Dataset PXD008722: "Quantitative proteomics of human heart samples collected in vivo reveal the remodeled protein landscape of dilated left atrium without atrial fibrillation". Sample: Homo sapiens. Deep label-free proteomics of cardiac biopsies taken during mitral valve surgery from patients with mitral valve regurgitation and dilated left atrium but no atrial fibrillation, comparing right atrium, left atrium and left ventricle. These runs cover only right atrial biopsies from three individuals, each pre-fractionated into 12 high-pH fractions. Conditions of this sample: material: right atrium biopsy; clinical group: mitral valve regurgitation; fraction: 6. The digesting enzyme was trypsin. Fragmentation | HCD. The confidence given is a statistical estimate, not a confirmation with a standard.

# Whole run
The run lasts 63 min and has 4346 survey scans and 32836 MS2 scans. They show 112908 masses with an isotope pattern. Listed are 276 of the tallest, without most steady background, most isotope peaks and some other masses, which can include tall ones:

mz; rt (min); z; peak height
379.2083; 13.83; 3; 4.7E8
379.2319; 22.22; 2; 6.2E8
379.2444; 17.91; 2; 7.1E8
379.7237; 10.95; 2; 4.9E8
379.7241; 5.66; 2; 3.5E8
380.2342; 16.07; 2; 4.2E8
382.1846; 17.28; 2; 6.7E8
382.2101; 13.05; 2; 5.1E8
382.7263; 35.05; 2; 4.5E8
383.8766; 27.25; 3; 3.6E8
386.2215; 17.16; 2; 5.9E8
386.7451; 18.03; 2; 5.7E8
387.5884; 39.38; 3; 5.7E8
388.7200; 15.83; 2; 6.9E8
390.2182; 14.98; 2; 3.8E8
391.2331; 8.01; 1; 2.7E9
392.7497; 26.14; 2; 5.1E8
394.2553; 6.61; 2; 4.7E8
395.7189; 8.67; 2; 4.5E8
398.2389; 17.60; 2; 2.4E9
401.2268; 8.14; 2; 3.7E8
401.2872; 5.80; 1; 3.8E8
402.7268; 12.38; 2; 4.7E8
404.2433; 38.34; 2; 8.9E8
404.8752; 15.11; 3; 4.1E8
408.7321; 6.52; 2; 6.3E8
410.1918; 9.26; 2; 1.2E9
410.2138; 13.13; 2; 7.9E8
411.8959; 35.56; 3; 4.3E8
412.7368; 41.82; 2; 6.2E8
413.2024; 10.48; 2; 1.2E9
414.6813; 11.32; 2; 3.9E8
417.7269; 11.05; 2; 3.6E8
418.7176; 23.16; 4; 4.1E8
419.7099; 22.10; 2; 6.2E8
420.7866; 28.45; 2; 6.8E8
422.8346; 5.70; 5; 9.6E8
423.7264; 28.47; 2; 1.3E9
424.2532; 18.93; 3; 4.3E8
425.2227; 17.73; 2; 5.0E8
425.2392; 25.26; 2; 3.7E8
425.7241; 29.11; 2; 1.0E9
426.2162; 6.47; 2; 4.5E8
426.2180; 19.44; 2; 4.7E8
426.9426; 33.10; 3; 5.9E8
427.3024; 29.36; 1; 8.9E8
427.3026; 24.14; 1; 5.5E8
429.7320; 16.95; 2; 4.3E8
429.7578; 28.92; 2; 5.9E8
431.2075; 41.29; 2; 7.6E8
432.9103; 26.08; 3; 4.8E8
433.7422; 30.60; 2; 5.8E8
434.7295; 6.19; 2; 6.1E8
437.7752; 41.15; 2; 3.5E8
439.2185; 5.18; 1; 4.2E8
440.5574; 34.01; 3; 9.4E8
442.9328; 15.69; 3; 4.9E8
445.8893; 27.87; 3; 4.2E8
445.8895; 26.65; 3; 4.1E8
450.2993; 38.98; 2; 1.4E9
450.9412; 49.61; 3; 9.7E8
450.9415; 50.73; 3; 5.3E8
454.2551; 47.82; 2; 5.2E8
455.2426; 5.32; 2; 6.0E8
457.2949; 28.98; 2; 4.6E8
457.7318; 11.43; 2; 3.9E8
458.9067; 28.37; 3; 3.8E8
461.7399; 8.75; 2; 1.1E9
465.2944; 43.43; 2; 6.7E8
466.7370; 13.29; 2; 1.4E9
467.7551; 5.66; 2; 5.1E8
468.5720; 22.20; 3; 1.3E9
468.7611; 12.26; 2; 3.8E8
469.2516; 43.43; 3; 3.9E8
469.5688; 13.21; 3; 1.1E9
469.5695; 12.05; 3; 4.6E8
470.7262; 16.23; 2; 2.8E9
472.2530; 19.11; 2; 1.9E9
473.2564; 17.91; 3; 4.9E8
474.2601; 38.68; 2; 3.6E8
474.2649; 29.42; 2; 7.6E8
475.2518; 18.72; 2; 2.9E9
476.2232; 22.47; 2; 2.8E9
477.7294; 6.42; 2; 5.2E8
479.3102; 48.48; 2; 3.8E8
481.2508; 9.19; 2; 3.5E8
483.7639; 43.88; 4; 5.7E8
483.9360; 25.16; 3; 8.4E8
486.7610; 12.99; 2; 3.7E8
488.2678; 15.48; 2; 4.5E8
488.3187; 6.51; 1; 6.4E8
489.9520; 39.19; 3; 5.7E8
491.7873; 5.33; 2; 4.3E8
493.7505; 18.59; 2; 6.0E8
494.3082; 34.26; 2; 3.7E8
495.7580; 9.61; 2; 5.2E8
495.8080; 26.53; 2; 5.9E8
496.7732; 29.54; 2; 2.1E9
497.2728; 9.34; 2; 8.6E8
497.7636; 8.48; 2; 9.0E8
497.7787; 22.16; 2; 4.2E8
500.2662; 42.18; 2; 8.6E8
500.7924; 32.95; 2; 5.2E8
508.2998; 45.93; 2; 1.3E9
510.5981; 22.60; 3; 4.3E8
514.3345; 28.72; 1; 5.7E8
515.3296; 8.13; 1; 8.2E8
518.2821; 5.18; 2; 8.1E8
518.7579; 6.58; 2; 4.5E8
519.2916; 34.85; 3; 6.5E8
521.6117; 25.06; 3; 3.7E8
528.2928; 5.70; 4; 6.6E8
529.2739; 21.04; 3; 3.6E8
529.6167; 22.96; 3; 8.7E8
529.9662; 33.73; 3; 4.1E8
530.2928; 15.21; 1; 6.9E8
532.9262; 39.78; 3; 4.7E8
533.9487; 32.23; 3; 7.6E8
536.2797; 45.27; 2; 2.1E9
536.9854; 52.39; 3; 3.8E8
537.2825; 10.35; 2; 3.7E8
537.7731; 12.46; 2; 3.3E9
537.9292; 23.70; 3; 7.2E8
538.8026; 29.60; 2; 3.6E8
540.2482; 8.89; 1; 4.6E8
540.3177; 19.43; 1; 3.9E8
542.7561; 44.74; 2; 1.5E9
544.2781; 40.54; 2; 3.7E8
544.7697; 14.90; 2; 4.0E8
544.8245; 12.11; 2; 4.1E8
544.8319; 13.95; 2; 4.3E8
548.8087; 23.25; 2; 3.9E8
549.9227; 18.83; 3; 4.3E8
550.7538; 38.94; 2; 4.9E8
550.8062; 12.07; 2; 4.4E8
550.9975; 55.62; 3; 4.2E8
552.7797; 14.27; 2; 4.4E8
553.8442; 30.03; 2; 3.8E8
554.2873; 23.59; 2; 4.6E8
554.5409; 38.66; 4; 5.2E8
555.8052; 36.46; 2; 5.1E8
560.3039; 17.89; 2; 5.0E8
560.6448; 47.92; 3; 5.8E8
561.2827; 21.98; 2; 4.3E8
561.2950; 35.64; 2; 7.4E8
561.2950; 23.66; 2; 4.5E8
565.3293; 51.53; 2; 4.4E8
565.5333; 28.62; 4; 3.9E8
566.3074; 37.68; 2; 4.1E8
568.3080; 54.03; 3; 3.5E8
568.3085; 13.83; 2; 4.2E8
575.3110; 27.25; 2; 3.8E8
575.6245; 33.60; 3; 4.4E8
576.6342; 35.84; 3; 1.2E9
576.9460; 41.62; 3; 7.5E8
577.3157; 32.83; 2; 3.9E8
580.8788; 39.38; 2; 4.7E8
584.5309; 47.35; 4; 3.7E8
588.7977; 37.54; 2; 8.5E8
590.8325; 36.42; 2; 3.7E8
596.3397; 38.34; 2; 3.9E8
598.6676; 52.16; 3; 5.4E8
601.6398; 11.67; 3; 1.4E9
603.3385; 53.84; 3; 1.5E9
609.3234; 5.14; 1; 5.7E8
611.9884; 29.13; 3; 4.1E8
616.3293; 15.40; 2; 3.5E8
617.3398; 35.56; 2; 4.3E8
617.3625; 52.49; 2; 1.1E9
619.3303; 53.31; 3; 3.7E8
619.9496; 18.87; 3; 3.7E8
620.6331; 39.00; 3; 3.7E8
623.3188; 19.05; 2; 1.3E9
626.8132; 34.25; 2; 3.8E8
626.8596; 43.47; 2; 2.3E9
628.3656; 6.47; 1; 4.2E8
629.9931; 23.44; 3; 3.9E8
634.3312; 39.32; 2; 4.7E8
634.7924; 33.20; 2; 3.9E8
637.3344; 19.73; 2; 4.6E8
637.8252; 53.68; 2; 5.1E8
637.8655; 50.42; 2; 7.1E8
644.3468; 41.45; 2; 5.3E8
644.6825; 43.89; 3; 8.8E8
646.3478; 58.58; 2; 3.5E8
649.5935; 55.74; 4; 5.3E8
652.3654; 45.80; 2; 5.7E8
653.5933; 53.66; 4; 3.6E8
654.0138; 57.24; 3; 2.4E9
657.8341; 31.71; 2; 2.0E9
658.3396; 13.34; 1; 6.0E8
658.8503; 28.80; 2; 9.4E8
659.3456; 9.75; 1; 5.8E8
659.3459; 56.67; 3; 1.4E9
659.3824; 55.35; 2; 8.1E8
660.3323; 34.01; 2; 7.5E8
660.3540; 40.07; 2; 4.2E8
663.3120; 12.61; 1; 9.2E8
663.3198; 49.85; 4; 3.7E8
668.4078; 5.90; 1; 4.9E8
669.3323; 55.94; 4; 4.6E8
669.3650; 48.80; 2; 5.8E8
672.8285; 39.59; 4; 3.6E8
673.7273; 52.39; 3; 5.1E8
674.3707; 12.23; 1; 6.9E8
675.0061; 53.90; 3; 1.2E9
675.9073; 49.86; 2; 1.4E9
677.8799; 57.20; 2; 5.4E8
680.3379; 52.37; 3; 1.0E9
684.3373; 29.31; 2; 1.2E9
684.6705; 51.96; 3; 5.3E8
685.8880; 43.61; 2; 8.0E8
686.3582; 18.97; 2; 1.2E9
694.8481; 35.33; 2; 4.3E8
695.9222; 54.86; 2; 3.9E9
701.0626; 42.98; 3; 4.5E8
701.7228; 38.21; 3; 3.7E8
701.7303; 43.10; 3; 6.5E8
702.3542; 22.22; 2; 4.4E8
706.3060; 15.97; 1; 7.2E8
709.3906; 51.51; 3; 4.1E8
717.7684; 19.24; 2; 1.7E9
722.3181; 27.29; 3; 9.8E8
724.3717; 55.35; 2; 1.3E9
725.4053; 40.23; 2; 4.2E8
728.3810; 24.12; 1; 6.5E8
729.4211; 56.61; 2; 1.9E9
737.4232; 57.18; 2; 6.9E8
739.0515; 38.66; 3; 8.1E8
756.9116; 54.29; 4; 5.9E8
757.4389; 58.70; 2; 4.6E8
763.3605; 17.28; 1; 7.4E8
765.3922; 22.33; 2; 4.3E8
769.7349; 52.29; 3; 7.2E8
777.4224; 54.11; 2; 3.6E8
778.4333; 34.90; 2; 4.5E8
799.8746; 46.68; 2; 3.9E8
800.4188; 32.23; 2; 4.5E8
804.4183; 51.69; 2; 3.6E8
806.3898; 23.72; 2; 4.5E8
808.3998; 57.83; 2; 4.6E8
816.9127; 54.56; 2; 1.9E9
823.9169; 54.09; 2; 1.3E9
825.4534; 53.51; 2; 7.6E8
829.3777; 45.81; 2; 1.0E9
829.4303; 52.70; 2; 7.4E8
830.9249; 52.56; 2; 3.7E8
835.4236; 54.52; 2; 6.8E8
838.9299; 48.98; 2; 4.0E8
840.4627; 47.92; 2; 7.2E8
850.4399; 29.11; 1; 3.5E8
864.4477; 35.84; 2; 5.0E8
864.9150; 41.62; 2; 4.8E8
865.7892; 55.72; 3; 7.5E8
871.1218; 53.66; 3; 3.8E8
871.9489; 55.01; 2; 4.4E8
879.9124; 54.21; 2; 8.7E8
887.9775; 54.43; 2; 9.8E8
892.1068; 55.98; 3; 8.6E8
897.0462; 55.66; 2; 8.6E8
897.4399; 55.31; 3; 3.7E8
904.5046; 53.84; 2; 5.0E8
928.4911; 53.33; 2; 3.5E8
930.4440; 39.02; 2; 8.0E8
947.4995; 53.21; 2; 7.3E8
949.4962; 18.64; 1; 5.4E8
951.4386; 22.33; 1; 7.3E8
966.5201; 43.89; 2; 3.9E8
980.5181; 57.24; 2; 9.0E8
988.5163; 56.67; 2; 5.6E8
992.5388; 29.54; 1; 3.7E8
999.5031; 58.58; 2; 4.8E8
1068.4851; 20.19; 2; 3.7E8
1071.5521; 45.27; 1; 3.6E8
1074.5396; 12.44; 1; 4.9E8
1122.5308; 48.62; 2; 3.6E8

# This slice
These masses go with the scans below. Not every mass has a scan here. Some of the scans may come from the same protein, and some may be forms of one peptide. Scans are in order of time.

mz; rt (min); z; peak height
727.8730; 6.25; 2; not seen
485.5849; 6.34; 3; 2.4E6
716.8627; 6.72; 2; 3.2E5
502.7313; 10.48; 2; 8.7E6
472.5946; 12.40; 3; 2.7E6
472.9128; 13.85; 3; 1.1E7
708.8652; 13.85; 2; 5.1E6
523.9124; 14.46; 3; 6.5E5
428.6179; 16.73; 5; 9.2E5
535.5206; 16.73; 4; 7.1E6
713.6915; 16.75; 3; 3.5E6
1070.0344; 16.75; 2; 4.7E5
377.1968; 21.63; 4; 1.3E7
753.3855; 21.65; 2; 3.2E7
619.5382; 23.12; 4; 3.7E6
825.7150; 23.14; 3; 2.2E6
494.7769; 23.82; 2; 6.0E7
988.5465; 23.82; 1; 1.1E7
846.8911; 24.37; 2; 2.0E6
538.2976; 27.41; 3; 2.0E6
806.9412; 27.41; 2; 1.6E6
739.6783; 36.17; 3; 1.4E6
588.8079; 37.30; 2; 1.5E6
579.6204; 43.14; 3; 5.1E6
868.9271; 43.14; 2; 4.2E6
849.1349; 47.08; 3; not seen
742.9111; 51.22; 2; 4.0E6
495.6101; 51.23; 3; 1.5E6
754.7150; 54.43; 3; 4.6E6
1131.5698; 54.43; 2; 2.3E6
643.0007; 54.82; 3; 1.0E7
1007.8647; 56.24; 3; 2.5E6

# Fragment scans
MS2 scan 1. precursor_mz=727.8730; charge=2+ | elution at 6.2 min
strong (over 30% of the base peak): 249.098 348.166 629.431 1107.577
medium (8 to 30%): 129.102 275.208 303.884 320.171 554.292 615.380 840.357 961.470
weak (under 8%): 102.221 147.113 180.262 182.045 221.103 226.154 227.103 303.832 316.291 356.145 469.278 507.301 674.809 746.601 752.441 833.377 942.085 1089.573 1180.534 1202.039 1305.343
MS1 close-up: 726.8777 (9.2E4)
Leading candidate: [Gln->pyro-Glu]-QHVPEEHPKDKK (99%)
Protein: Protein unc-45 homolog B (UNC45B, Q8IWX7)
Peaks accounted for: y1 +K (147.113) | y2 +K (275.208) | y5 +PKD (615.380) | y6 +H (752.441) | y9 +PEE (1107.577) | y9++ (554.292) | b2 +[Gln->pyro-Glu]-QH (249.098) | b3 +V (348.166) | b7 (840.357) | b10 +PKD (1180.534) | y1-H2O (129.102) | y9-H2O (1089.573) | a2 (221.103) | a3 (320.171) | internal PK (226.154) | internal PE (227.103) | internal PEE (356.145) | internal PKDK (469.278)

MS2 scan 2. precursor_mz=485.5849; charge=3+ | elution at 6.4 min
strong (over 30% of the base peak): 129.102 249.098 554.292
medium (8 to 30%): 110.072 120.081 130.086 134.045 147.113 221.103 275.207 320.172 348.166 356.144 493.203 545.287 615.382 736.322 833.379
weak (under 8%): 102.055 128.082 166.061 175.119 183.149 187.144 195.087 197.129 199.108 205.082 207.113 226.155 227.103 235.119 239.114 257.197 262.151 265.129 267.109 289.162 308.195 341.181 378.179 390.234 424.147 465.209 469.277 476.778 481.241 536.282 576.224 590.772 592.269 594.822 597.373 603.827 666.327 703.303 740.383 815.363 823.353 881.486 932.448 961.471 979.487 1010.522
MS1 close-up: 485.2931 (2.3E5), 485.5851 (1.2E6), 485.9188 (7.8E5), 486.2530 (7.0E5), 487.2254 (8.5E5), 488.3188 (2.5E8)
The same neutral mass as scan 1, at another charge and at about the same time. The peaks in common include scan 1's b2, b3, y1, y2, y5 and y9++.
Leading candidate: [Gln->pyro-Glu]-QHVPEEHPKDKK (99%)
Protein: Protein unc-45 homolog B (UNC45B, Q8IWX7)
Peaks accounted for: y1 +K (147.113) | y2 +K (275.207) | y3 +D (390.234) | y5 +PK (615.382) | y5++ (308.195) | y7 +EH (881.486) | y8 +E (1010.522) | y9++ +P (554.292) | y10++ +V (603.827) | b2 +[Gln->pyro-Glu]-QH (249.098) | b3 +V (348.166) | b6 +PEE (703.303) | b10++ (590.772) | y1-H2O (129.102) | y1-NH3 (130.086) | y2-H2O (257.197) | y5-H2O (597.373) | y9-H2O++ (545.287) | y10-H2O++ (594.822) | a2 (221.103) | a3 (320.172) | internal VP (197.129) | internal PE-CO (199.108) | internal PK (226.155) | internal PE (227.103) | internal HP (235.119) | internal EH-CO (239.114) | internal EH (267.109) | internal PKD (341.181) | internal PEE (356.144) | internal PKDK (469.277) | internal PEEH (493.203) | imm E (102.055) | imm H (110.072)

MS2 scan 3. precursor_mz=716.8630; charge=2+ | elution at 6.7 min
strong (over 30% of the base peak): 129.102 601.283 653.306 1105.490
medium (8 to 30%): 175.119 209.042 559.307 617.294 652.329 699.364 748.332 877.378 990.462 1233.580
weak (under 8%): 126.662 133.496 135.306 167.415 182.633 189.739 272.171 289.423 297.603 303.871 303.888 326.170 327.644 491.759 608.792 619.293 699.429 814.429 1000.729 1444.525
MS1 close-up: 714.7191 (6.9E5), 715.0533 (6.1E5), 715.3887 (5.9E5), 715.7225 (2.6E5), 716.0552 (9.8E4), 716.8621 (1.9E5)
Leading candidate: AKKDLEEW[Oxidation]NQR (70%)
Protein: Clathrin light chain B (CLTB, P09497), if the peptide is right
Peaks accounted for: y1 +R (175.119) | y4 +W[Oxidation]NQ (619.293) | y5 +E (748.332) | y6 +E (877.378) | y7 +L (990.462) | y8 +D (1105.490) | y9 +K (1233.580) | y9++ (617.294) | b7 (814.429) | y4-H2O (601.283)

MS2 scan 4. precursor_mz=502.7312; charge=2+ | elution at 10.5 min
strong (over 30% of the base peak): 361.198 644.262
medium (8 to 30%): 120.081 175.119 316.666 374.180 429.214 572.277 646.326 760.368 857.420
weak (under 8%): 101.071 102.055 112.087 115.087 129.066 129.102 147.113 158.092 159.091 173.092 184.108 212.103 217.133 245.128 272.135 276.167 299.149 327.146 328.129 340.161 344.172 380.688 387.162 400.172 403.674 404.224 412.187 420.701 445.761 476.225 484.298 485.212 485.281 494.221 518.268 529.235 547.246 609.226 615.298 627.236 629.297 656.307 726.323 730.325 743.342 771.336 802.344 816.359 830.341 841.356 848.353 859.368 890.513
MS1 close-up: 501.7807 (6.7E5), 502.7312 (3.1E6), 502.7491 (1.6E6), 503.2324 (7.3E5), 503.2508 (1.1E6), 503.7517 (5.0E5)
Leading candidate: GAEDRDWR (99%)
Protein: Optineurin (OPTN, Q96CV9)
Peaks accounted for: y1 +R (175.119) | y2 +W (361.198) | y3 +D (476.225) | y4++ +R (316.666) | y5++ +D (374.180) | b2 +GA (129.066) | b5 +EDR (529.235) | b6 +D (644.262) | b7 +W (830.341) | y1-NH3 (158.092) | y2-NH3 (344.172) | y4-NH3 (615.298) | y5-NH3 (730.325) | y6-NH3 (859.368) | b6-NH3 (627.236) | a2 (101.071) | a7 (802.344) | prec-NH3++ (494.221) | internal DR (272.135) | internal DRD (387.162) | imm E (102.055) | imm R-NH3 (112.087) | imm W (159.091)
Likely also present: FPNQNQTR, charge 2, m/z 502.75; its peaks: b2 (245.128) | y2 (276.167) | y3 (404.224) | y4 (518.268) | y5 (646.326) | y6 (760.368) | y7 (857.420)

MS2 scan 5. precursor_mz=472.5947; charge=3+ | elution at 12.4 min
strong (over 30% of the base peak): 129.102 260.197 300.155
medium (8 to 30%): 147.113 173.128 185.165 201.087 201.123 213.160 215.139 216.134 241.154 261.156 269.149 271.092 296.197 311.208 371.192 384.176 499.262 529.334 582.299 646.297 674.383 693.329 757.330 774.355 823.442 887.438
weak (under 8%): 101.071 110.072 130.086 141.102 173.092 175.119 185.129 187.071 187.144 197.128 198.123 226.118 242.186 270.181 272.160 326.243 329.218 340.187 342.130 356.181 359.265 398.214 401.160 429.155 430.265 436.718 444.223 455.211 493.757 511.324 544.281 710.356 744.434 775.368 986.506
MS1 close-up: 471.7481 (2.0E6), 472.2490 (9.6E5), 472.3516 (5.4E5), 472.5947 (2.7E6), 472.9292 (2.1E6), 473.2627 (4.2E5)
Leading candidate: SKLTVLQM[Oxidation]THNK (99%)
Protein: Optineurin (OPTN, Q96CV9)
Peaks accounted for: y1 +K (147.113) | y2 +N (261.156) | y3 +H (398.214) | y4 +T (499.262) | y5 +M[Oxidation] (646.297) | y6 +Q (774.355) | y7 +L (887.438) | y7++ (444.223) | y8 +V (986.506) | y8++ (493.757) | y9++ +T (544.281) | b2 +SK (216.134) | b3 +L (329.218) | b4 +T (430.265) | b5 +V (529.334) | y1-H2O (129.102) | y1-NH3 (130.086) | y5-CH4SO (582.299) | y6-CH4SO (710.356) | y6-NH3 (757.330) | y7-CH4SO (823.442) | b2-H2O (198.123) | b3-H2O (311.208) | b5-H2O (511.324) | imm Q (101.071) | imm H (110.072)

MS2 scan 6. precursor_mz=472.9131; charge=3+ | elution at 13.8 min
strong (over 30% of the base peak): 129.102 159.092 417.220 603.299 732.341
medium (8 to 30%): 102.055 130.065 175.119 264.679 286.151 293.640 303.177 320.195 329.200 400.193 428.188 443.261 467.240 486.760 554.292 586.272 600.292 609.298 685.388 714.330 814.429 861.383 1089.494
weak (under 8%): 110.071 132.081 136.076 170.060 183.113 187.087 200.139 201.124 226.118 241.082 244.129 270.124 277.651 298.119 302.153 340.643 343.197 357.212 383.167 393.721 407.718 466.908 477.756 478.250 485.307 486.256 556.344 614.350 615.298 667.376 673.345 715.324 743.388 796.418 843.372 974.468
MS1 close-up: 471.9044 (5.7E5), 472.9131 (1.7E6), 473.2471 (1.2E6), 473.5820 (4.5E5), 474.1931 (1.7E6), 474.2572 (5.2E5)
Leading candidate: AKKDLEEWNQR (99%)
Protein: Clathrin light chain B (CLTB, P09497)
Peaks accounted for: y1 +R (175.119) | y2 +Q (303.177) | y3 +N (417.220) | y4 +W (603.299) | y4++ (302.153) | y5 +E (732.341) | y6 +E (861.383) | y7 +L (974.468) | y8 +D (1089.494) | y9++ +K (609.298) | y10++ +K (673.345) | b2 +AK (200.139) | b4 +KD (443.261) | b5 +L (556.344) | b6 +E (685.388) | b6++ (343.197) | b7 +E (814.429) | b7++ (407.718) | y2-NH3 (286.151) | y3-NH3 (400.193) | y4-NH3 (586.272) | y4-NH3++ (293.640) | y5-H2O (714.330) | y6-H2O (843.372) | y9-H2O++ (600.292) | b2-NH3 (183.113) | b6-H2O (667.376) | b7-H2O (796.418) | prec-H2O+++ (466.908) | prec-NH3+++ (467.240) | internal KD (244.129) | internal KDL (357.212) | internal KKDL (485.307) | internal KDLE (486.256) | imm E (102.055) | imm W (159.092)

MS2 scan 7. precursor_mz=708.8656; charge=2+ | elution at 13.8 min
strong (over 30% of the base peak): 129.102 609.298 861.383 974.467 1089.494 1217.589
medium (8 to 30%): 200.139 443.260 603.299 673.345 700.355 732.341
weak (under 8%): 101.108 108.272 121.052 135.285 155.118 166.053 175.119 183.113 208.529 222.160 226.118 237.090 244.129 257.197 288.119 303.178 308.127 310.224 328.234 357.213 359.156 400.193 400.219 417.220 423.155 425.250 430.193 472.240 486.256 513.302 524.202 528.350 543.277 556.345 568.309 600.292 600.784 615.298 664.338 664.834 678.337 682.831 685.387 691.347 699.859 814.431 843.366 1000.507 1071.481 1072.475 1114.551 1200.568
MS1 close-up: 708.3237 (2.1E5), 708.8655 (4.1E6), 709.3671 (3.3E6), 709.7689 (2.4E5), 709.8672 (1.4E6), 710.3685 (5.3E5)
Same neutral mass as scan 6, in a different charge state and at about the same time. Recurring here: scan 6's y3, y4, y5, y6, y7, y8, y9++ and y10++.
Leading candidate: AKKDLEEWNQR (99%)
Protein: Clathrin light chain B (CLTB, P09497)
Peaks accounted for: y1 +R (175.119) | y2 +Q (303.178) | y3 +N (417.220) | y4 +W (603.299) | y5 +E (732.341) | y6 +E (861.383) | y7 +L (974.467) | y8 +D (1089.494) | y9 +K (1217.589) | y9++ (609.298) | y10++ +K (673.345) | b2 +AK (200.139) | b3 +K (328.234) | b4 +D (443.260) | b5 +L (556.345) | b6 +E (685.387) | b7 +E (814.431) | b8 +W (1000.507) | b9 +N (1114.551) | y3-NH3 (400.193) | y6-H2O (843.366) | y8-H2O (1071.481) | y8-NH3 (1072.475) | y9-NH3 (1200.568) | y9-H2O++ (600.292) | y9-NH3++ (600.784) | y10-H2O++ (664.338) | y10-NH3++ (664.834) | b2-NH3 (183.113) | b3-H2O (310.224) | b4-H2O (425.250) | a5 (528.350) | prec-H2O++ (699.859) | prec-NH3++ (700.355) | internal KD (244.129) | internal KK (257.197) | internal KDL (357.213) | internal KDLE (486.256) | imm K (101.108)

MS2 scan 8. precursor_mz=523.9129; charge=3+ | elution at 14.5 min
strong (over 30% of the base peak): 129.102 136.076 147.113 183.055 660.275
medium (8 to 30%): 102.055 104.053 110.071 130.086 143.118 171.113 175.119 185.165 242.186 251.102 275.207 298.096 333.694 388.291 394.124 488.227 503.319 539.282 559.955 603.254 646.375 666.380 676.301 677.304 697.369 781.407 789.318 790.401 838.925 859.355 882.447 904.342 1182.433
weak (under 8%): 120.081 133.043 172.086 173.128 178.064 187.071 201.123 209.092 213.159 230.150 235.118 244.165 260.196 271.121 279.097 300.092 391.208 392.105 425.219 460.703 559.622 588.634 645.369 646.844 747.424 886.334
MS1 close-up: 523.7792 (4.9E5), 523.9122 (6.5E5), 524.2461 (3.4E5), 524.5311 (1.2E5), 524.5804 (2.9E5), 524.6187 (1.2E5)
Leading candidate: MRAEDGEN[Deamidated]YDIKK (99%)
Protein: Tubulin-specific chaperone A (TBCA, O75347)
Peaks accounted for: y1 +K (147.113) | y2 +K (275.207) | y3 +I (388.291) | y4 +D (503.319) | y5 +Y (666.380) | y5++ (333.694) | y6 +N[Deamidated] (781.407) | y6++ (391.208) | b4 (488.227) | b5 +D (603.254) | b6 +G (660.275) | b7 +E (789.318) | b8 +N[Deamidated] (904.342) | b10 +YD (1182.433) | y1-H2O (129.102) | y1-NH3 (130.086) | b2-NH3 (271.121) | b8-H2O (886.334) | internal N[Deamidated]YD (394.124) | imm E (102.055) | imm M (104.053) | imm Y (136.076)

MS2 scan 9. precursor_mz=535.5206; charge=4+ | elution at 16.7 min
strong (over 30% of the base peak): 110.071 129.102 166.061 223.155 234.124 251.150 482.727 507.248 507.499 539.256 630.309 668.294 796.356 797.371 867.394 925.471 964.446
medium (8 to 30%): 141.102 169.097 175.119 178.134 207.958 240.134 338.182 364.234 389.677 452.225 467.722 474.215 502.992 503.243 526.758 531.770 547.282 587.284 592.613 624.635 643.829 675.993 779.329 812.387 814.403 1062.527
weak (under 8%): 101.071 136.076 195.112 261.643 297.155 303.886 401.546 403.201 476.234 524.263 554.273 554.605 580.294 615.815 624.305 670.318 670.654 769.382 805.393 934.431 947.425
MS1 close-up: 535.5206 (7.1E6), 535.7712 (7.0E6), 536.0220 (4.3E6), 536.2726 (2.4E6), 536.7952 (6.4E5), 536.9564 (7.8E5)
Leading candidate: IHIDRGPEEKPAQESNYR (99%)
Protein: Sodium-dependent phosphate transporter 2 (SLC20A2, Q08357)
Peaks accounted for: y1 +R (175.119) | y2 +Y (338.182) | y3 +N (452.225) | y4 +S (539.256) | y5 +E (668.294) | y6 +Q (796.356) | y7 +A (867.394) | y8 +P (964.446) | y8++ (482.727) | y14+++ (554.273) | y15+++ +D (592.613) | y16+++ +I (630.309) | y17+++ +H (675.993) | y17++++ (507.248) | b2 +IH (251.150) | b3 +I (364.234) | b4++ +D (240.134) | b9++ (524.263) | y6-NH3 (779.329) | y6-H2O++ (389.677) | y8-NH3 (947.425) | y8-NH3++ (474.215) | a2 (223.155) | internal PA-CO (141.102) | internal PA (169.097) | internal PAQ (297.155) | imm Q (101.071) | imm H (110.071) | imm Y (136.076) | y17++++ 13C (507.499)

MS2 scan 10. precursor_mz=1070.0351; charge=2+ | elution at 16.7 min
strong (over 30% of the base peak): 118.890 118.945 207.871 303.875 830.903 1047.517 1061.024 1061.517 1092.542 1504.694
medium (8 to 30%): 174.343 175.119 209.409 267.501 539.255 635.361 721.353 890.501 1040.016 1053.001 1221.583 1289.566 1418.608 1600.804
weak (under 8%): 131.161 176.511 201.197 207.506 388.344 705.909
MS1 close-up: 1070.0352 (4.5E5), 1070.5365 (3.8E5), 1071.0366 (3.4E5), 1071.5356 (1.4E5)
Leading candidate: IHIDRGPEEKPAQESNYR (90%)
Protein: Sodium-dependent phosphate transporter 2 (SLC20A2, Q08357)
Peaks accounted for: y1 +R (175.119) | y4 +SNY (539.255) | y9 (1092.542) | y10 +E (1221.583) | y13 +GPE (1504.694) | y14++ +R (830.903) | b5 (635.361) | b9 (1047.517) | b14 (1600.804) | prec-H2O++ (1061.024) | prec-NH3++ (1061.517)

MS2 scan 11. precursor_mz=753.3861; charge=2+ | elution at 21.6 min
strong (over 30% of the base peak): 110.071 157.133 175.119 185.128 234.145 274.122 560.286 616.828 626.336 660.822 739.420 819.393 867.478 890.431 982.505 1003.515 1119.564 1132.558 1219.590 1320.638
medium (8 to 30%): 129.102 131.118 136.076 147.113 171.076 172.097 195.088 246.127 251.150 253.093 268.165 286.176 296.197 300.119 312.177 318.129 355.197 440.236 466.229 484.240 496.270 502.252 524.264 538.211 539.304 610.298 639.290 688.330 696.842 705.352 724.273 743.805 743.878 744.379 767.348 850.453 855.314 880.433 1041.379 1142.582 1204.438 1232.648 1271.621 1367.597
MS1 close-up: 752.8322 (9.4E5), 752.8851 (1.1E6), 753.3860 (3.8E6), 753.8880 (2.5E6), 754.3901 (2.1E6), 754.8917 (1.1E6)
Leading candidate: LC[Carbamidomethyl]LHDQLSVQHR (99%)
Protein: Protein unc-45 homolog B (UNC45B, Q8IWX7)
Peaks accounted for: y1 +R (175.119) | y2 +H (312.177) | y3 +Q (440.236) | y4 +V (539.304) | y5 +S (626.336) | y6 +L (739.420) | y7 +Q (867.478) | y8 +D (982.505) | y9 +H (1119.564) | y9++ (560.286) | y10 +L (1232.648) | y10++ (616.828) | y11++ +C[Carbamidomethyl] (696.842) | b2 +LC[Carbamidomethyl] (274.122) | b4 +LH (524.264) | b5 +D (639.290) | b6 +Q (767.348) | b7 +L (880.433) | b8++ +S (484.240) | y7-NH3 (850.453) | y11-NH3++ (688.330) | a2 (246.127) | a4 (496.270) | prec-H2O++ (744.379) | internal LH (251.150) | internal HD (253.093) | imm H (110.071)

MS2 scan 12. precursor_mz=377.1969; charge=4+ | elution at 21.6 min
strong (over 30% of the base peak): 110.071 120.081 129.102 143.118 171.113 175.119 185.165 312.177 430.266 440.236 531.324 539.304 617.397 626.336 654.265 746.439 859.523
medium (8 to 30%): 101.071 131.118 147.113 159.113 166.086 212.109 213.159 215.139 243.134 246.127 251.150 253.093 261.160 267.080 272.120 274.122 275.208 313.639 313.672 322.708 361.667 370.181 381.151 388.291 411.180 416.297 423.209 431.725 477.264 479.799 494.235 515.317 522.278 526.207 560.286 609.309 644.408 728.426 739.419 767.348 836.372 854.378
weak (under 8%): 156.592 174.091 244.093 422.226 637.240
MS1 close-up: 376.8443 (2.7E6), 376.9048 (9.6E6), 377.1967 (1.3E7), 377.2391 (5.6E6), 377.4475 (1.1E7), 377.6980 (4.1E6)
Same neutral mass as scan 11, at another charge and at about the same time. The peaks in common include scan 11's b6, y1, y2, y3, y4, y5, y6 and y9++.
Leading candidate: LC[Carbamidomethyl]LHDQLSVQHR (99%)
Protein: Protein unc-45 homolog B (UNC45B, Q8IWX7)
Peaks accounted for: y1 +R (175.119) | y2 +H (312.177) | y2++ (156.592) | y3 +Q (440.236) | y4 +V (539.304) | y5 +S (626.336) | y5++ (313.672) | y6 +L (739.419) | y9++ +HDQ (560.286) | b2 +LC[Carbamidomethyl] (274.122) | b6 (767.348) | y3-H2O (422.226) | y3-NH3 (423.209) | y3-NH3++ (212.109) | y4-NH3 (522.278) | y5-NH3 (609.309) | a2 (246.127) | internal HDQ (381.151) | internal C[Carbamidomethyl]LH (411.180) | internal LHDQ (494.235) | internal C[Carbamidomethyl]LHD (526.207) | imm Q (101.071) | imm H (110.071)

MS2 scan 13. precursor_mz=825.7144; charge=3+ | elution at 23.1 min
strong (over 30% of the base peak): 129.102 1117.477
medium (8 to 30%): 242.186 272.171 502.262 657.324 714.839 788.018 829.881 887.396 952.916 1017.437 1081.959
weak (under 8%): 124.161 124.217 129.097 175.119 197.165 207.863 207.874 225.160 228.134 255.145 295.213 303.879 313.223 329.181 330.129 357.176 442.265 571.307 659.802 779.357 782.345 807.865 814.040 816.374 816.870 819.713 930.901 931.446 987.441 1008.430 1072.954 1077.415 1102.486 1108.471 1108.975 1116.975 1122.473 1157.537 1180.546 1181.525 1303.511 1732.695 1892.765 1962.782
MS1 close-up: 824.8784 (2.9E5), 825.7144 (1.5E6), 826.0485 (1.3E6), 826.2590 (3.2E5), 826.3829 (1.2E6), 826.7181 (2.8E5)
Leading candidate: LKAEEMDTEDRPEASGVDTEPR (99%)
Protein: EH domain-binding protein 1-like protein 1 (EHBP1L1, Q8N3D4)
Peaks accounted for: y1 +R (175.119) | y2 +P (272.171) | y4 +TE (502.262) | y9 (931.446) | y11 +PE (1157.537) | y12++ +R (657.324) | y13++ +D (714.839) | y14++ +E (779.357) | y15++ +T (829.881) | y16++ +D (887.396) | y17++ +M (952.916) | y18++ +E (1017.437) | y19++ +E (1081.959) | y20++ +A (1117.477) | y21++ +K (1181.525) | y21+++ (788.018) | b2 +LK (242.186) | b3 +A (313.223) | b4 +E (442.265) | b5 +E (571.307) | b11++ (659.802) | b18++ (987.441) | b20++ +TE (1102.486) | y2-NH3 (255.145) | y18-H2O++ (1008.430) | y19-H2O++ (1072.954) | y20-H2O++ (1108.471) | b2-NH3 (225.160) | b3-H2O (295.213) | prec-H2O+++ (819.713) | internal KAE (329.181) | internal AEE (330.129) | y20-H2O++ 13C (1108.975)

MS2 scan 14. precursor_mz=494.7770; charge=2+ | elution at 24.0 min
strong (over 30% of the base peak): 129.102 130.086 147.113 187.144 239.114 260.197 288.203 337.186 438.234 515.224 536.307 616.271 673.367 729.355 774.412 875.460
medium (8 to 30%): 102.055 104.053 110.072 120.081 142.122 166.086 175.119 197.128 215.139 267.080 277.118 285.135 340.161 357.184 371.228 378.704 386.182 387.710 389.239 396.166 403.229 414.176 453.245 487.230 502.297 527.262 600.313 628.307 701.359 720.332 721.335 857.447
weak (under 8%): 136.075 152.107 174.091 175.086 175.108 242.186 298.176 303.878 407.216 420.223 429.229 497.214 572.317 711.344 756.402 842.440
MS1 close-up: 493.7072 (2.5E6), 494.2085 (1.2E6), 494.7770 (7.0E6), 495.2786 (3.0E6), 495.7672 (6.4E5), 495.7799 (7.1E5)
Leading candidate: ITTHFELK (99%)
Protein: GTP:AMP phosphotransferase AK3, mitochondrial (AK3, Q9UIJ7)
Peaks accounted for: y1 +K (147.113) | y2 +L (260.197) | y3 +E (389.239) | y4 +F (536.307) | y5 +H (673.367) | y5++ (337.186) | y6 +T (774.412) | y6++ (387.710) | y7 +T (875.460) | y7++ (438.234) | b2 +IT (215.139) | b4 +TH (453.245) | b5 +F (600.313) | b6 +E (729.355) | b7 +L (842.440) | y1-H2O (129.102) | y1-NH3 (130.086) | y2-H2O (242.186) | y3-H2O (371.228) | y6-H2O (756.402) | y6-H2O++ (378.704) | y7-H2O (857.447) | y7-H2O++ (429.229) | b2-H2O (197.128) | b3-H2O (298.176) | b6-H2O (711.344) | a2 (187.144) | a5 (572.317) | a6 (701.359) | internal TH (239.114) | internal FE (277.118) | internal HF (285.135) | internal TTH (340.161) | internal THF (386.182) | internal HFE-H2O (396.166) | internal HFE (414.176) | internal TTHF (487.230) | internal THFE (515.224) | internal HFEL (527.262) | imm E (102.055) | imm H (110.072) | imm F (120.081)

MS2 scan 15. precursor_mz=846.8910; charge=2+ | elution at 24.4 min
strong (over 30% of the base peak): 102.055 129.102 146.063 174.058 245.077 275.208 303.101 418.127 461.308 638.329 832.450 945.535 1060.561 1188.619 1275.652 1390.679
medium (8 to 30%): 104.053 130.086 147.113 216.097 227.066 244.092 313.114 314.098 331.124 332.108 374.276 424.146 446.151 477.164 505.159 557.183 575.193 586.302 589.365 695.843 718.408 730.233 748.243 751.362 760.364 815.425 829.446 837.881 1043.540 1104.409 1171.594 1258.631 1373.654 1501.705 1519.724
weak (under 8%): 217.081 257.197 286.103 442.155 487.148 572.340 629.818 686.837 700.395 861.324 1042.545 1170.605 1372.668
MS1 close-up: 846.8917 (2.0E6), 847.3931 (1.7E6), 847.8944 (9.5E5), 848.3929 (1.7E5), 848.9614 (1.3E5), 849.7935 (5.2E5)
Leading candidate: [Acetyl]-MEDSQDLNEQSVKK (99%)
Protein: Protein phosphatase EYA4 (EYA4, O95677)
Peaks accounted for: y1 +K (147.113) | y2 +K (275.208) | y3 +V (374.276) | y4 +S (461.308) | y5 +Q (589.365) | y6 +E (718.408) | y7 +N (832.450) | y8 +L (945.535) | y9 +D (1060.561) | y10 +Q (1188.619) | y11 +S (1275.652) | y11++ (638.329) | y12 +D (1390.679) | y12++ (695.843) | y13 +E (1519.724) | y13++ (760.364) | b1 +[Acetyl]-M (174.058) | b2 +E (303.101) | b3 +D (418.127) | b4 +S (505.159) | b6 +QD (748.243) | b7 +L (861.324) | b9 +NE (1104.409) | y1-H2O (129.102) | y1-NH3 (130.086) | y2-H2O (257.197) | y5-NH3 (572.340) | y6-H2O (700.395) | y7-NH3 (815.425) | y9-H2O (1042.545) | y9-NH3 (1043.540) | y10-H2O (1170.605) | y10-NH3 (1171.594) | y10-NH3++ (586.302) | y11-NH3 (1258.631) | y11-NH3++ (629.818) | y12-H2O (1372.668) | y12-NH3 (1373.654) | y12-H2O++ (686.837) | y13-H2O (1501.705) | y13-H2O++ (751.362) | b4-H2O (487.148) | b6-H2O (730.233) | a1 (146.063) | a4 (477.164) | prec-H2O++ (837.881) | internal SQ (216.097) | internal ED-CO (217.081) | internal ED-H2O (227.066) | internal QD (244.092) | internal ED (245.077) | internal DSQ-H2O (313.114) | internal EDS-H2O (314.098) | internal DSQ (331.124) | internal EDS (332.108) | internal DSQD (446.151) | imm E (102.055) | imm M (104.053)

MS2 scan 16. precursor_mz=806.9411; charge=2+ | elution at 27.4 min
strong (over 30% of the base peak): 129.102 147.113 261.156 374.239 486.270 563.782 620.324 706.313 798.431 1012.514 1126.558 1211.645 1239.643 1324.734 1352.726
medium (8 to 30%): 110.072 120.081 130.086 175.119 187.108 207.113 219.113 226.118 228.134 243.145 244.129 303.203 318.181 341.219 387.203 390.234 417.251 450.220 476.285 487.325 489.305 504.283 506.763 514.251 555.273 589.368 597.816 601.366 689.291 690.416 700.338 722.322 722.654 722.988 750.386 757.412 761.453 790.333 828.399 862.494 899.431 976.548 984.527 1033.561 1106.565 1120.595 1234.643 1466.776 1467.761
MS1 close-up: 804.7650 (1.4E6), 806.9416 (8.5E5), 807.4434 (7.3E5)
Leading candidate: VSGQGRDQALNLLNK (99%)
Protein: Protein unc-45 homolog B (UNC45B, Q8IWX7)
Peaks accounted for: y1 +K (147.113) | y2 +N (261.156) | y3 +L (374.239) | y4 +L (487.325) | y5 +N (601.366) | y14++ (757.412) | b2 +VS (187.108) | b3 +G (244.129) | b7 (700.338) | b8 +Q (828.399) | b9 +A (899.431) | b9++ (450.220) | b10 +L (1012.514) | b10++ (506.763) | b11 +N (1126.558) | b11++ (563.782) | b12 +L (1239.643) | b12++ (620.324) | b13 +L (1352.726) | b14 +N (1466.776) | y1-H2O (129.102) | y1-NH3 (130.086) | y2-H2O (243.145) | b3-H2O (226.118) | b11-NH3++ (555.273) | a10 (984.527) | a12 (1211.645) | a13 (1324.734) | prec-NH3++ (798.431) | internal LN (228.134) | internal LNL (341.219)

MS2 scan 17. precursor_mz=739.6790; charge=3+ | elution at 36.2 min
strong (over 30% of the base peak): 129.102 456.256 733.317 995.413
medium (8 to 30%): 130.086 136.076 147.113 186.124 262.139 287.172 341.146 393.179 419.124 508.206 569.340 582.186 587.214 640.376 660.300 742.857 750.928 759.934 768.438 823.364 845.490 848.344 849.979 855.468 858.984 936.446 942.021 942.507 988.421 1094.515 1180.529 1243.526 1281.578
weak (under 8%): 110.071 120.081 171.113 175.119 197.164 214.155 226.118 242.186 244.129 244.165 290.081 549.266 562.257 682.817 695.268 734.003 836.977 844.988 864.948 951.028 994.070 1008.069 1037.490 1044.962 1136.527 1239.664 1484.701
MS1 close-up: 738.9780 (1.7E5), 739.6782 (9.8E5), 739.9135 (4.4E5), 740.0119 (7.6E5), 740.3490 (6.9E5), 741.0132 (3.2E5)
Leading candidate: KIC[Carbamidomethyl]EEYITGKFDPQDMDK (99%)
Protein: Protein unc-45 homolog B (UNC45B, Q8IWX7)
Peaks accounted for: y1 +K (147.113) | y2 +D (262.139) | y3 +M (393.179) | y4 +D (508.206) | y6 +PQ (733.317) | y7 +D (848.344) | y8 +F (995.413) | y9++ +K (562.257) | y10 +G (1180.529) | y11 +T (1281.578) | y16++ (988.421) | y17++ +I (1044.962) | b2 +KI (242.186) | b5 +C[Carbamidomethyl]EE (660.300) | b6 +Y (823.364) | b7 +I (936.446) | b8 +T (1037.490) | b9 +G (1094.515) | b12 +KFD (1484.701) | b12++ (742.857) | y1-H2O (129.102) | y1-NH3 (130.086) | y2-H2O (244.129) | prec-NH3+++ (734.003) | internal GK (186.124) | internal PQ (226.118) | internal TGK (287.172) | internal C[Carbamidomethyl]E (290.081) | internal DPQ (341.146) | internal C[Carbamidomethyl]EE (419.124) | internal C[Carbamidomethyl]EEY (582.186) | internal PQDMD (587.214) | imm F (120.081) | imm Y (136.076)

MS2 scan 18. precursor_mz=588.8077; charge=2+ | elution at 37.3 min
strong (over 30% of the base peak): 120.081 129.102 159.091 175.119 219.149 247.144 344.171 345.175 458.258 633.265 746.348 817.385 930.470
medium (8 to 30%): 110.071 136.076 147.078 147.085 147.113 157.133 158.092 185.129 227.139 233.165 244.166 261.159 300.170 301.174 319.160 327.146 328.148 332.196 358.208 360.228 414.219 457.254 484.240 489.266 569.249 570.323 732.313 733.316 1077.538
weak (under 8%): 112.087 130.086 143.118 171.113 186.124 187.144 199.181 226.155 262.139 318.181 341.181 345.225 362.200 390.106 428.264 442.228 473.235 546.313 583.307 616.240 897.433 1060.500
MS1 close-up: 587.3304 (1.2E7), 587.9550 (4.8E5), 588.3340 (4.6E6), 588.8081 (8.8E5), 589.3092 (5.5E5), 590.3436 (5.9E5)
Leading candidate: VFLALC[Carbamidomethyl]DNPK (99%)
Protein: Protein unc-45 homolog B (UNC45B, Q8IWX7)
Peaks accounted for: y1 +K (147.113) | y2 +P (244.166) | y3 +N (358.208) | y4 +D (473.235) | y5 +C[Carbamidomethyl] (633.265) | y6 +L (746.348) | y7 +A (817.385) | y8 +L (930.470) | y9 +F (1077.538) | b2 +VF (247.144) | b3 +L (360.228) | y1-H2O (129.102) | y1-NH3 (130.086) | y2-H2O (226.155) | y2-NH3 (227.139) | y3-NH3 (341.181) | y5-NH3 (616.240) | a2 (219.149) | internal LA-CO (157.133) | internal LA (185.129) | internal FL-CO (233.165) | internal FL (261.159) | internal FLA (332.196) | internal C[Carbamidomethyl]DN (390.106) | imm F (120.081)

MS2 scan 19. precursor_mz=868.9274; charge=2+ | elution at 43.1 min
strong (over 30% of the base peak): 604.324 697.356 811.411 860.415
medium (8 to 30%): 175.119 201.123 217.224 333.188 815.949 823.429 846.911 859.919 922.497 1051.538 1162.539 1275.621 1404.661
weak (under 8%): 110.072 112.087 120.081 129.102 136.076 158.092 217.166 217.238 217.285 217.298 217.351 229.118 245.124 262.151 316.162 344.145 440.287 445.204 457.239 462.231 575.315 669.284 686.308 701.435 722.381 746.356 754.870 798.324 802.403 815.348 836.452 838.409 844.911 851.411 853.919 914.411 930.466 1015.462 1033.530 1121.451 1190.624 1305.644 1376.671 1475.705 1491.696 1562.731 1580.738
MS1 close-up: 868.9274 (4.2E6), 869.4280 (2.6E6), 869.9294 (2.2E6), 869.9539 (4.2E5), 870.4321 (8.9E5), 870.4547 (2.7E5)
Leading candidate: DLDADREVTFLEASR (99%)
Protein: Ras-related protein Rab-4A (RAB4A, P20338)
Peaks accounted for: y1 +R (175.119) | y2 +S (262.151) | y3 +A (333.188) | y4 +E (462.231) | y5 +L (575.315) | y6 +F (722.381) | y7 +T (823.429) | y8 +V (922.497) | y9 +E (1051.538) | y10++ +R (604.324) | y12++ +AD (697.356) | y13++ +D (754.870) | y14++ +L (811.411) | b2 +DL (229.118) | b3 +D (344.145) | b6 +ADR (686.308) | b7 +E (815.348) | b9 +VT (1015.462) | b10 +F (1162.539) | b11 +L (1275.621) | b12 +E (1404.661) | b13 +A (1475.705) | b14 +S (1562.731) | y1-NH3 (158.092) | y2-NH3 (245.124) | y3-NH3 (316.162) | y4-NH3 (445.204) | y9-H2O (1033.530) | y10-NH3 (1190.624) | y11-NH3 (1305.644) | y12-NH3 (1376.671) | y13-NH3 (1491.696) | y13-NH3++ (746.356) | y14-H2O++ (802.403) | b6-NH3 (669.284) | b7-NH3 (798.324) | a2 (201.123) | prec-H2O++ (859.919) | prec-NH3++ (860.415) | imm R-NH3 (112.087) | imm F (120.081)

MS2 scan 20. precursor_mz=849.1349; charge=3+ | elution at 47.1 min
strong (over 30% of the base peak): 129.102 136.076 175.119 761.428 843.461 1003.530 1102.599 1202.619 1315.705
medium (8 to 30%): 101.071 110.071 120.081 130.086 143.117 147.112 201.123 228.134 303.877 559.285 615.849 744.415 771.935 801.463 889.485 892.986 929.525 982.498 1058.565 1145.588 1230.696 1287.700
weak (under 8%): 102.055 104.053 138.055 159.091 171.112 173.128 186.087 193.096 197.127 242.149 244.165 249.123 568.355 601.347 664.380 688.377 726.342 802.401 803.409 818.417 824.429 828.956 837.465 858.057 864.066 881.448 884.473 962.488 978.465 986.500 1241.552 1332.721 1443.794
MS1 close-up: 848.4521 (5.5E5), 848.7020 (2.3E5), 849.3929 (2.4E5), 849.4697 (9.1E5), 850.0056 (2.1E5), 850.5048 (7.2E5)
Leading candidate: RLTVMSLQESGLKVNQPASFAIR (99%)
Protein: Filamin-B (FLNB, O75369)
Peaks accounted for: y1 +R (175.119) | y6 (664.380) | y7 +P (761.428) | y8 +Q (889.485) | y9 +N (1003.530) | y10 +V (1102.599) | y11 +K (1230.696) | y11++ (615.849) | y14++ +SGL (744.415) | b5 (601.347) | b6 +S (688.377) | b7 +L (801.463) | b8 +Q (929.525) | b9 +E (1058.565) | b10 +S (1145.588) | b11 +G (1202.619) | b12 +L (1315.705) | b13 +K (1443.794) | b14++ +V (771.935) | b15++ +N (828.956) | b16++ +Q (892.986) | y9-NH3 (986.500) | b16-NH3++ (884.473) | a12 (1287.700) | prec-NH3+++ (843.461) | internal GL-CO (143.117) | internal GL (171.112) | internal TV-CO (173.128) | internal TV (201.123) | internal LQ (242.149) | imm Q (101.071) | imm E (102.055) | imm M (104.053) | imm F (120.081)

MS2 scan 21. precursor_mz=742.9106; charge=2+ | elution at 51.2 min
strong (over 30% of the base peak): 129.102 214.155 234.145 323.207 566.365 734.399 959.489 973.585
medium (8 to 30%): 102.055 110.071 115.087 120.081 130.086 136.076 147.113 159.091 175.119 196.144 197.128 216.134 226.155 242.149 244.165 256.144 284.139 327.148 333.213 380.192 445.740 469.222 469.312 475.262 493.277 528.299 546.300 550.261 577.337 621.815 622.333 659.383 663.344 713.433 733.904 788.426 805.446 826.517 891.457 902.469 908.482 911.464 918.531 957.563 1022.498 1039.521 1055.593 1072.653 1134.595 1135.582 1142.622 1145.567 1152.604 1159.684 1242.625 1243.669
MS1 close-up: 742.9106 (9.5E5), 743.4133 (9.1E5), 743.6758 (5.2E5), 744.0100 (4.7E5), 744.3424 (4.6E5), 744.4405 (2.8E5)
Leading candidate: QITSHLLDMLVSK (99%)
Protein: Protein unc-45 homolog B (UNC45B, Q8IWX7)
Peaks accounted for: y1 +K (147.113) | y2 +S (234.145) | y3 +V (333.213) | y5 +ML (577.337) | y7 +LD (805.446) | y8 +L (918.531) | y9 +H (1055.593) | y9++ (528.299) | y10 +S (1142.622) | y11 +T (1243.669) | y11++ (622.333) | b2 +QI (242.149) | b8 (908.482) | b9 +M (1039.521) | b10 +L (1152.604) | y1-H2O (129.102) | y1-NH3 (130.086) | y2-H2O (216.134) | y7-NH3 (788.426) | b5-NH3 (550.261) | b6-NH3 (663.344) | b8-NH3 (891.457) | b8-H2O++ (445.740) | b9-NH3 (1022.498) | b10-H2O (1134.595) | b10-NH3 (1135.582) | a2 (214.155) | prec-H2O++ (733.904) | prec-NH3++ (734.399) | imm H (110.071)

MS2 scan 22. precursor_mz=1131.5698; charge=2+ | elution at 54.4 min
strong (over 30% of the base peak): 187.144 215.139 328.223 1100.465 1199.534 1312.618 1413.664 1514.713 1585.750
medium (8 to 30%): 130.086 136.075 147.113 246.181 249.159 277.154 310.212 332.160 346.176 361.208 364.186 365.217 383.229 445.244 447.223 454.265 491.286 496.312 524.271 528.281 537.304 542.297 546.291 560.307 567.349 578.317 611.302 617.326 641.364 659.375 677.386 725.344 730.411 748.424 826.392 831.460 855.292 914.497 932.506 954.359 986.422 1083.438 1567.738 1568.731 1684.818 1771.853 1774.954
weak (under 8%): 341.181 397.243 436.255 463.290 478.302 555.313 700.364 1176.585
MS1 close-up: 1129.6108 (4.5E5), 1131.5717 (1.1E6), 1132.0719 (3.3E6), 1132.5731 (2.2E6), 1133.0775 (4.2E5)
Leading candidate: TILYSVATTLVNC[Carbamidomethyl]TNSYDVK (99%)
Protein: Protein unc-45 homolog B (UNC45B, Q8IWX7)
Peaks accounted for: y1 +K (147.113) | y2 +V (246.181) | y3 +D (361.208) | y4 +Y (524.271) | y5 +S (611.302) | y6 +N (725.344) | y7 +T (826.392) | y8 +C[Carbamidomethyl] (986.422) | y9 +N (1100.465) | y10 +V (1199.534) | y11 +L (1312.618) | y12 +T (1413.664) | y13 +T (1514.713) | y14 +A (1585.750) | y15 +V (1684.818) | y16 +S (1771.853) | b2 +TI (215.139) | b3 +L (328.223) | b4 +Y (491.286) | b5 +S (578.317) | b6 +V (677.386) | b7 +A (748.424) | y1-NH3 (130.086) | y9-NH3 (1083.438) | y14-H2O (1567.738) | y14-NH3 (1568.731) | b3-H2O (310.212) | b5-H2O (560.307) | b6-H2O (659.375) | b7-H2O (730.411) | b8-H2O (831.460) | b9-H2O (932.506) | a2 (187.144) | a4 (463.290) | internal LY-CO (249.159) | internal LY (277.154) | internal LYS-H2O (346.176) | internal LYS (364.186) | imm Y (136.075)

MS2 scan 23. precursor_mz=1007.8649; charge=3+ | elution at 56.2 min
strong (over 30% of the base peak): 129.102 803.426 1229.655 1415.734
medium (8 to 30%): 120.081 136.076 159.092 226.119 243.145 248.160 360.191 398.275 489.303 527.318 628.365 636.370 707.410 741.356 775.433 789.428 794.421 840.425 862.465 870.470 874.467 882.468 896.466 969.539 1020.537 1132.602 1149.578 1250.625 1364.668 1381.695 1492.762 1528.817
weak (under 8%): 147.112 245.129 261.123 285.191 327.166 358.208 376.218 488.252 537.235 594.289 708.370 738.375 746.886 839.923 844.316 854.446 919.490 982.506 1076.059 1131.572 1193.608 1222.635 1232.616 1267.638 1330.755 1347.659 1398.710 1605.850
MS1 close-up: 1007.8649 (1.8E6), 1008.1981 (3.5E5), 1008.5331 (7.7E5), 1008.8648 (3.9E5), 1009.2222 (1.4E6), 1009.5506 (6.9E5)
Leading candidate: KGVLETFSGTETNKIWPYVYAFLQTK at M+1 (99%)
Protein: GTP:AMP phosphotransferase AK3, mitochondrial (AK3, Q9UIJ7)
Peaks accounted for: y1 +K (147.112) | y2 +T (248.160) | y3 +Q (376.218) | y4 +L (489.303) | y5 +F (636.370) | y6 +A (707.410) | y7 +Y (870.470) | y8 +V (969.539) | y9 +Y (1132.602) | y10 +P (1229.655) | y11 +W (1415.734) | y11++ (708.370) | y12 +I (1528.817) | b3 +KGV (285.191) | b4 +L (398.275) | b5 +E (527.318) | b6 +T (628.365) | b7 +F (775.433) | b8 +S (862.465) | b9 +G (919.490) | b10 +T (1020.537) | b11 +E (1149.578) | b12 +T (1250.625) | b13 +N (1364.668) | b14 +K (1492.762) | b14++ (746.886) | b15 +I (1605.850) | b15++ (803.426) | b16++ +W (896.466) | b19++ +PYV (1076.059) | y1-H2O (129.102) | y3-H2O (358.208) | y11-NH3 (1398.710) | b11-H2O (1131.572) | b12-H2O (1232.616) | b14-NH3++ (738.375) | b15-H2O++ (794.421) | a12 (1222.635) | internal NK (243.145) | internal PY (261.123) | internal PYV (360.191) | internal PYVYA (594.289) | internal PYVYAF (741.356) | imm F (120.081) | imm Y (136.076) | imm W (159.092)

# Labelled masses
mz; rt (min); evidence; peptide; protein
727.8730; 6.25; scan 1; [Gln->pyro-Glu]-QHVPEEHPKDKK; UNC45B
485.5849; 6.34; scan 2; [Gln->pyro-Glu]-QHVPEEHPKDKK; UNC45B
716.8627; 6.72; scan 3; AKKDLEEW[Oxidation]NQR (uncertain); CLTB, if the peptide is right
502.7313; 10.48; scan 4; GAEDRDWR; OPTN
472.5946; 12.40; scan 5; SKLTVLQM[Oxidation]THNK; OPTN
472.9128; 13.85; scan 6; AKKDLEEWNQR; CLTB
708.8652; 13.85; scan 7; AKKDLEEWNQR; CLTB
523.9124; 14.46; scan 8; MRAEDGEN[Deamidated]YDIKK; TBCA
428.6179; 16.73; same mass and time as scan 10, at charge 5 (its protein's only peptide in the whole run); IHIDRGPEEKPAQESNYR; SLC20A2 (rests on one peptide)
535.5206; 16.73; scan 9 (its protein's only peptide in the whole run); IHIDRGPEEKPAQESNYR; SLC20A2 (rests on one peptide)
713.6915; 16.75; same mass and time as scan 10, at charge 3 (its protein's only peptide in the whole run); IHIDRGPEEKPAQESNYR; SLC20A2 (rests on one peptide)
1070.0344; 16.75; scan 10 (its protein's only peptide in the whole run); IHIDRGPEEKPAQESNYR; SLC20A2 (rests on one peptide)
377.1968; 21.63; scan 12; LC[Carbamidomethyl]LHDQLSVQHR; UNC45B
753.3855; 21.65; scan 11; LC[Carbamidomethyl]LHDQLSVQHR; UNC45B
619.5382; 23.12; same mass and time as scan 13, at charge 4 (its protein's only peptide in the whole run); LKAEEMDTEDRPEASGVDTEPR; EHBP1L1 (rests on one peptide)
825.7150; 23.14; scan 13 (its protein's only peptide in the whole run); LKAEEMDTEDRPEASGVDTEPR; EHBP1L1 (rests on one peptide)
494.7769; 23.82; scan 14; ITTHFELK; AK3
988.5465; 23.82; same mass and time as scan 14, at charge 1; ITTHFELK; AK3
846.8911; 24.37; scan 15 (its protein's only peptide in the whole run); [Acetyl]-MEDSQDLNEQSVKK; EYA4 (rests on one peptide)
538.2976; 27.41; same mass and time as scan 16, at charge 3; VSGQGRDQALNLLNK; UNC45B
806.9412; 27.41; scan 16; VSGQGRDQALNLLNK; UNC45B
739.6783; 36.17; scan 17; KIC[Carbamidomethyl]EEYITGKFDPQDMDK; UNC45B
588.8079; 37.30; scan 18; VFLALC[Carbamidomethyl]DNPK; UNC45B
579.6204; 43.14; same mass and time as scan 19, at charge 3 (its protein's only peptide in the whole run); DLDADREVTFLEASR; RAB4A (rests on one peptide)
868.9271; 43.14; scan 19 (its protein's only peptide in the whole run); DLDADREVTFLEASR; RAB4A (rests on one peptide)
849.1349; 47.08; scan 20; RLTVMSLQESGLKVNQPASFAIR; FLNB
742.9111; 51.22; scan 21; QITSHLLDMLVSK; UNC45B
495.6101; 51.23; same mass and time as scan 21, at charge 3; QITSHLLDMLVSK; UNC45B
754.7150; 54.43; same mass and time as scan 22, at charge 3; TILYSVATTLVNC[Carbamidomethyl]TNSYDVK; UNC45B
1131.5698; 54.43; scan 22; TILYSVATTLVNC[Carbamidomethyl]TNSYDVK; UNC45B
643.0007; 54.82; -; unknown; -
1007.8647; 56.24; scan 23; KGVLETFSGTETNKIWPYVYAFLQTK at M+1; AK3

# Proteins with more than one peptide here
- Scans 1, 2, 11, 12, 16, 17, 18, 21 and 22: 7 peptides of Protein unc-45 homolog B (UNC45B, Q8IWX7). These scans cover residues 277-289, 291-305, 377-394, 570-589, 604-615, 656-665 and 856-867 of its 931 residues.
- Scans 4 and 5: 2 peptides of Optineurin (OPTN, Q96CV9). These scans cover residues 384-395 and 538-545 of its 577 residues.
- Scans 14 and 23: 2 peptides of GTP:AMP phosphotransferase AK3, mitochondrial (AK3, Q9UIJ7). These scans cover residues 27-34 and 190-215 of its 227 residues.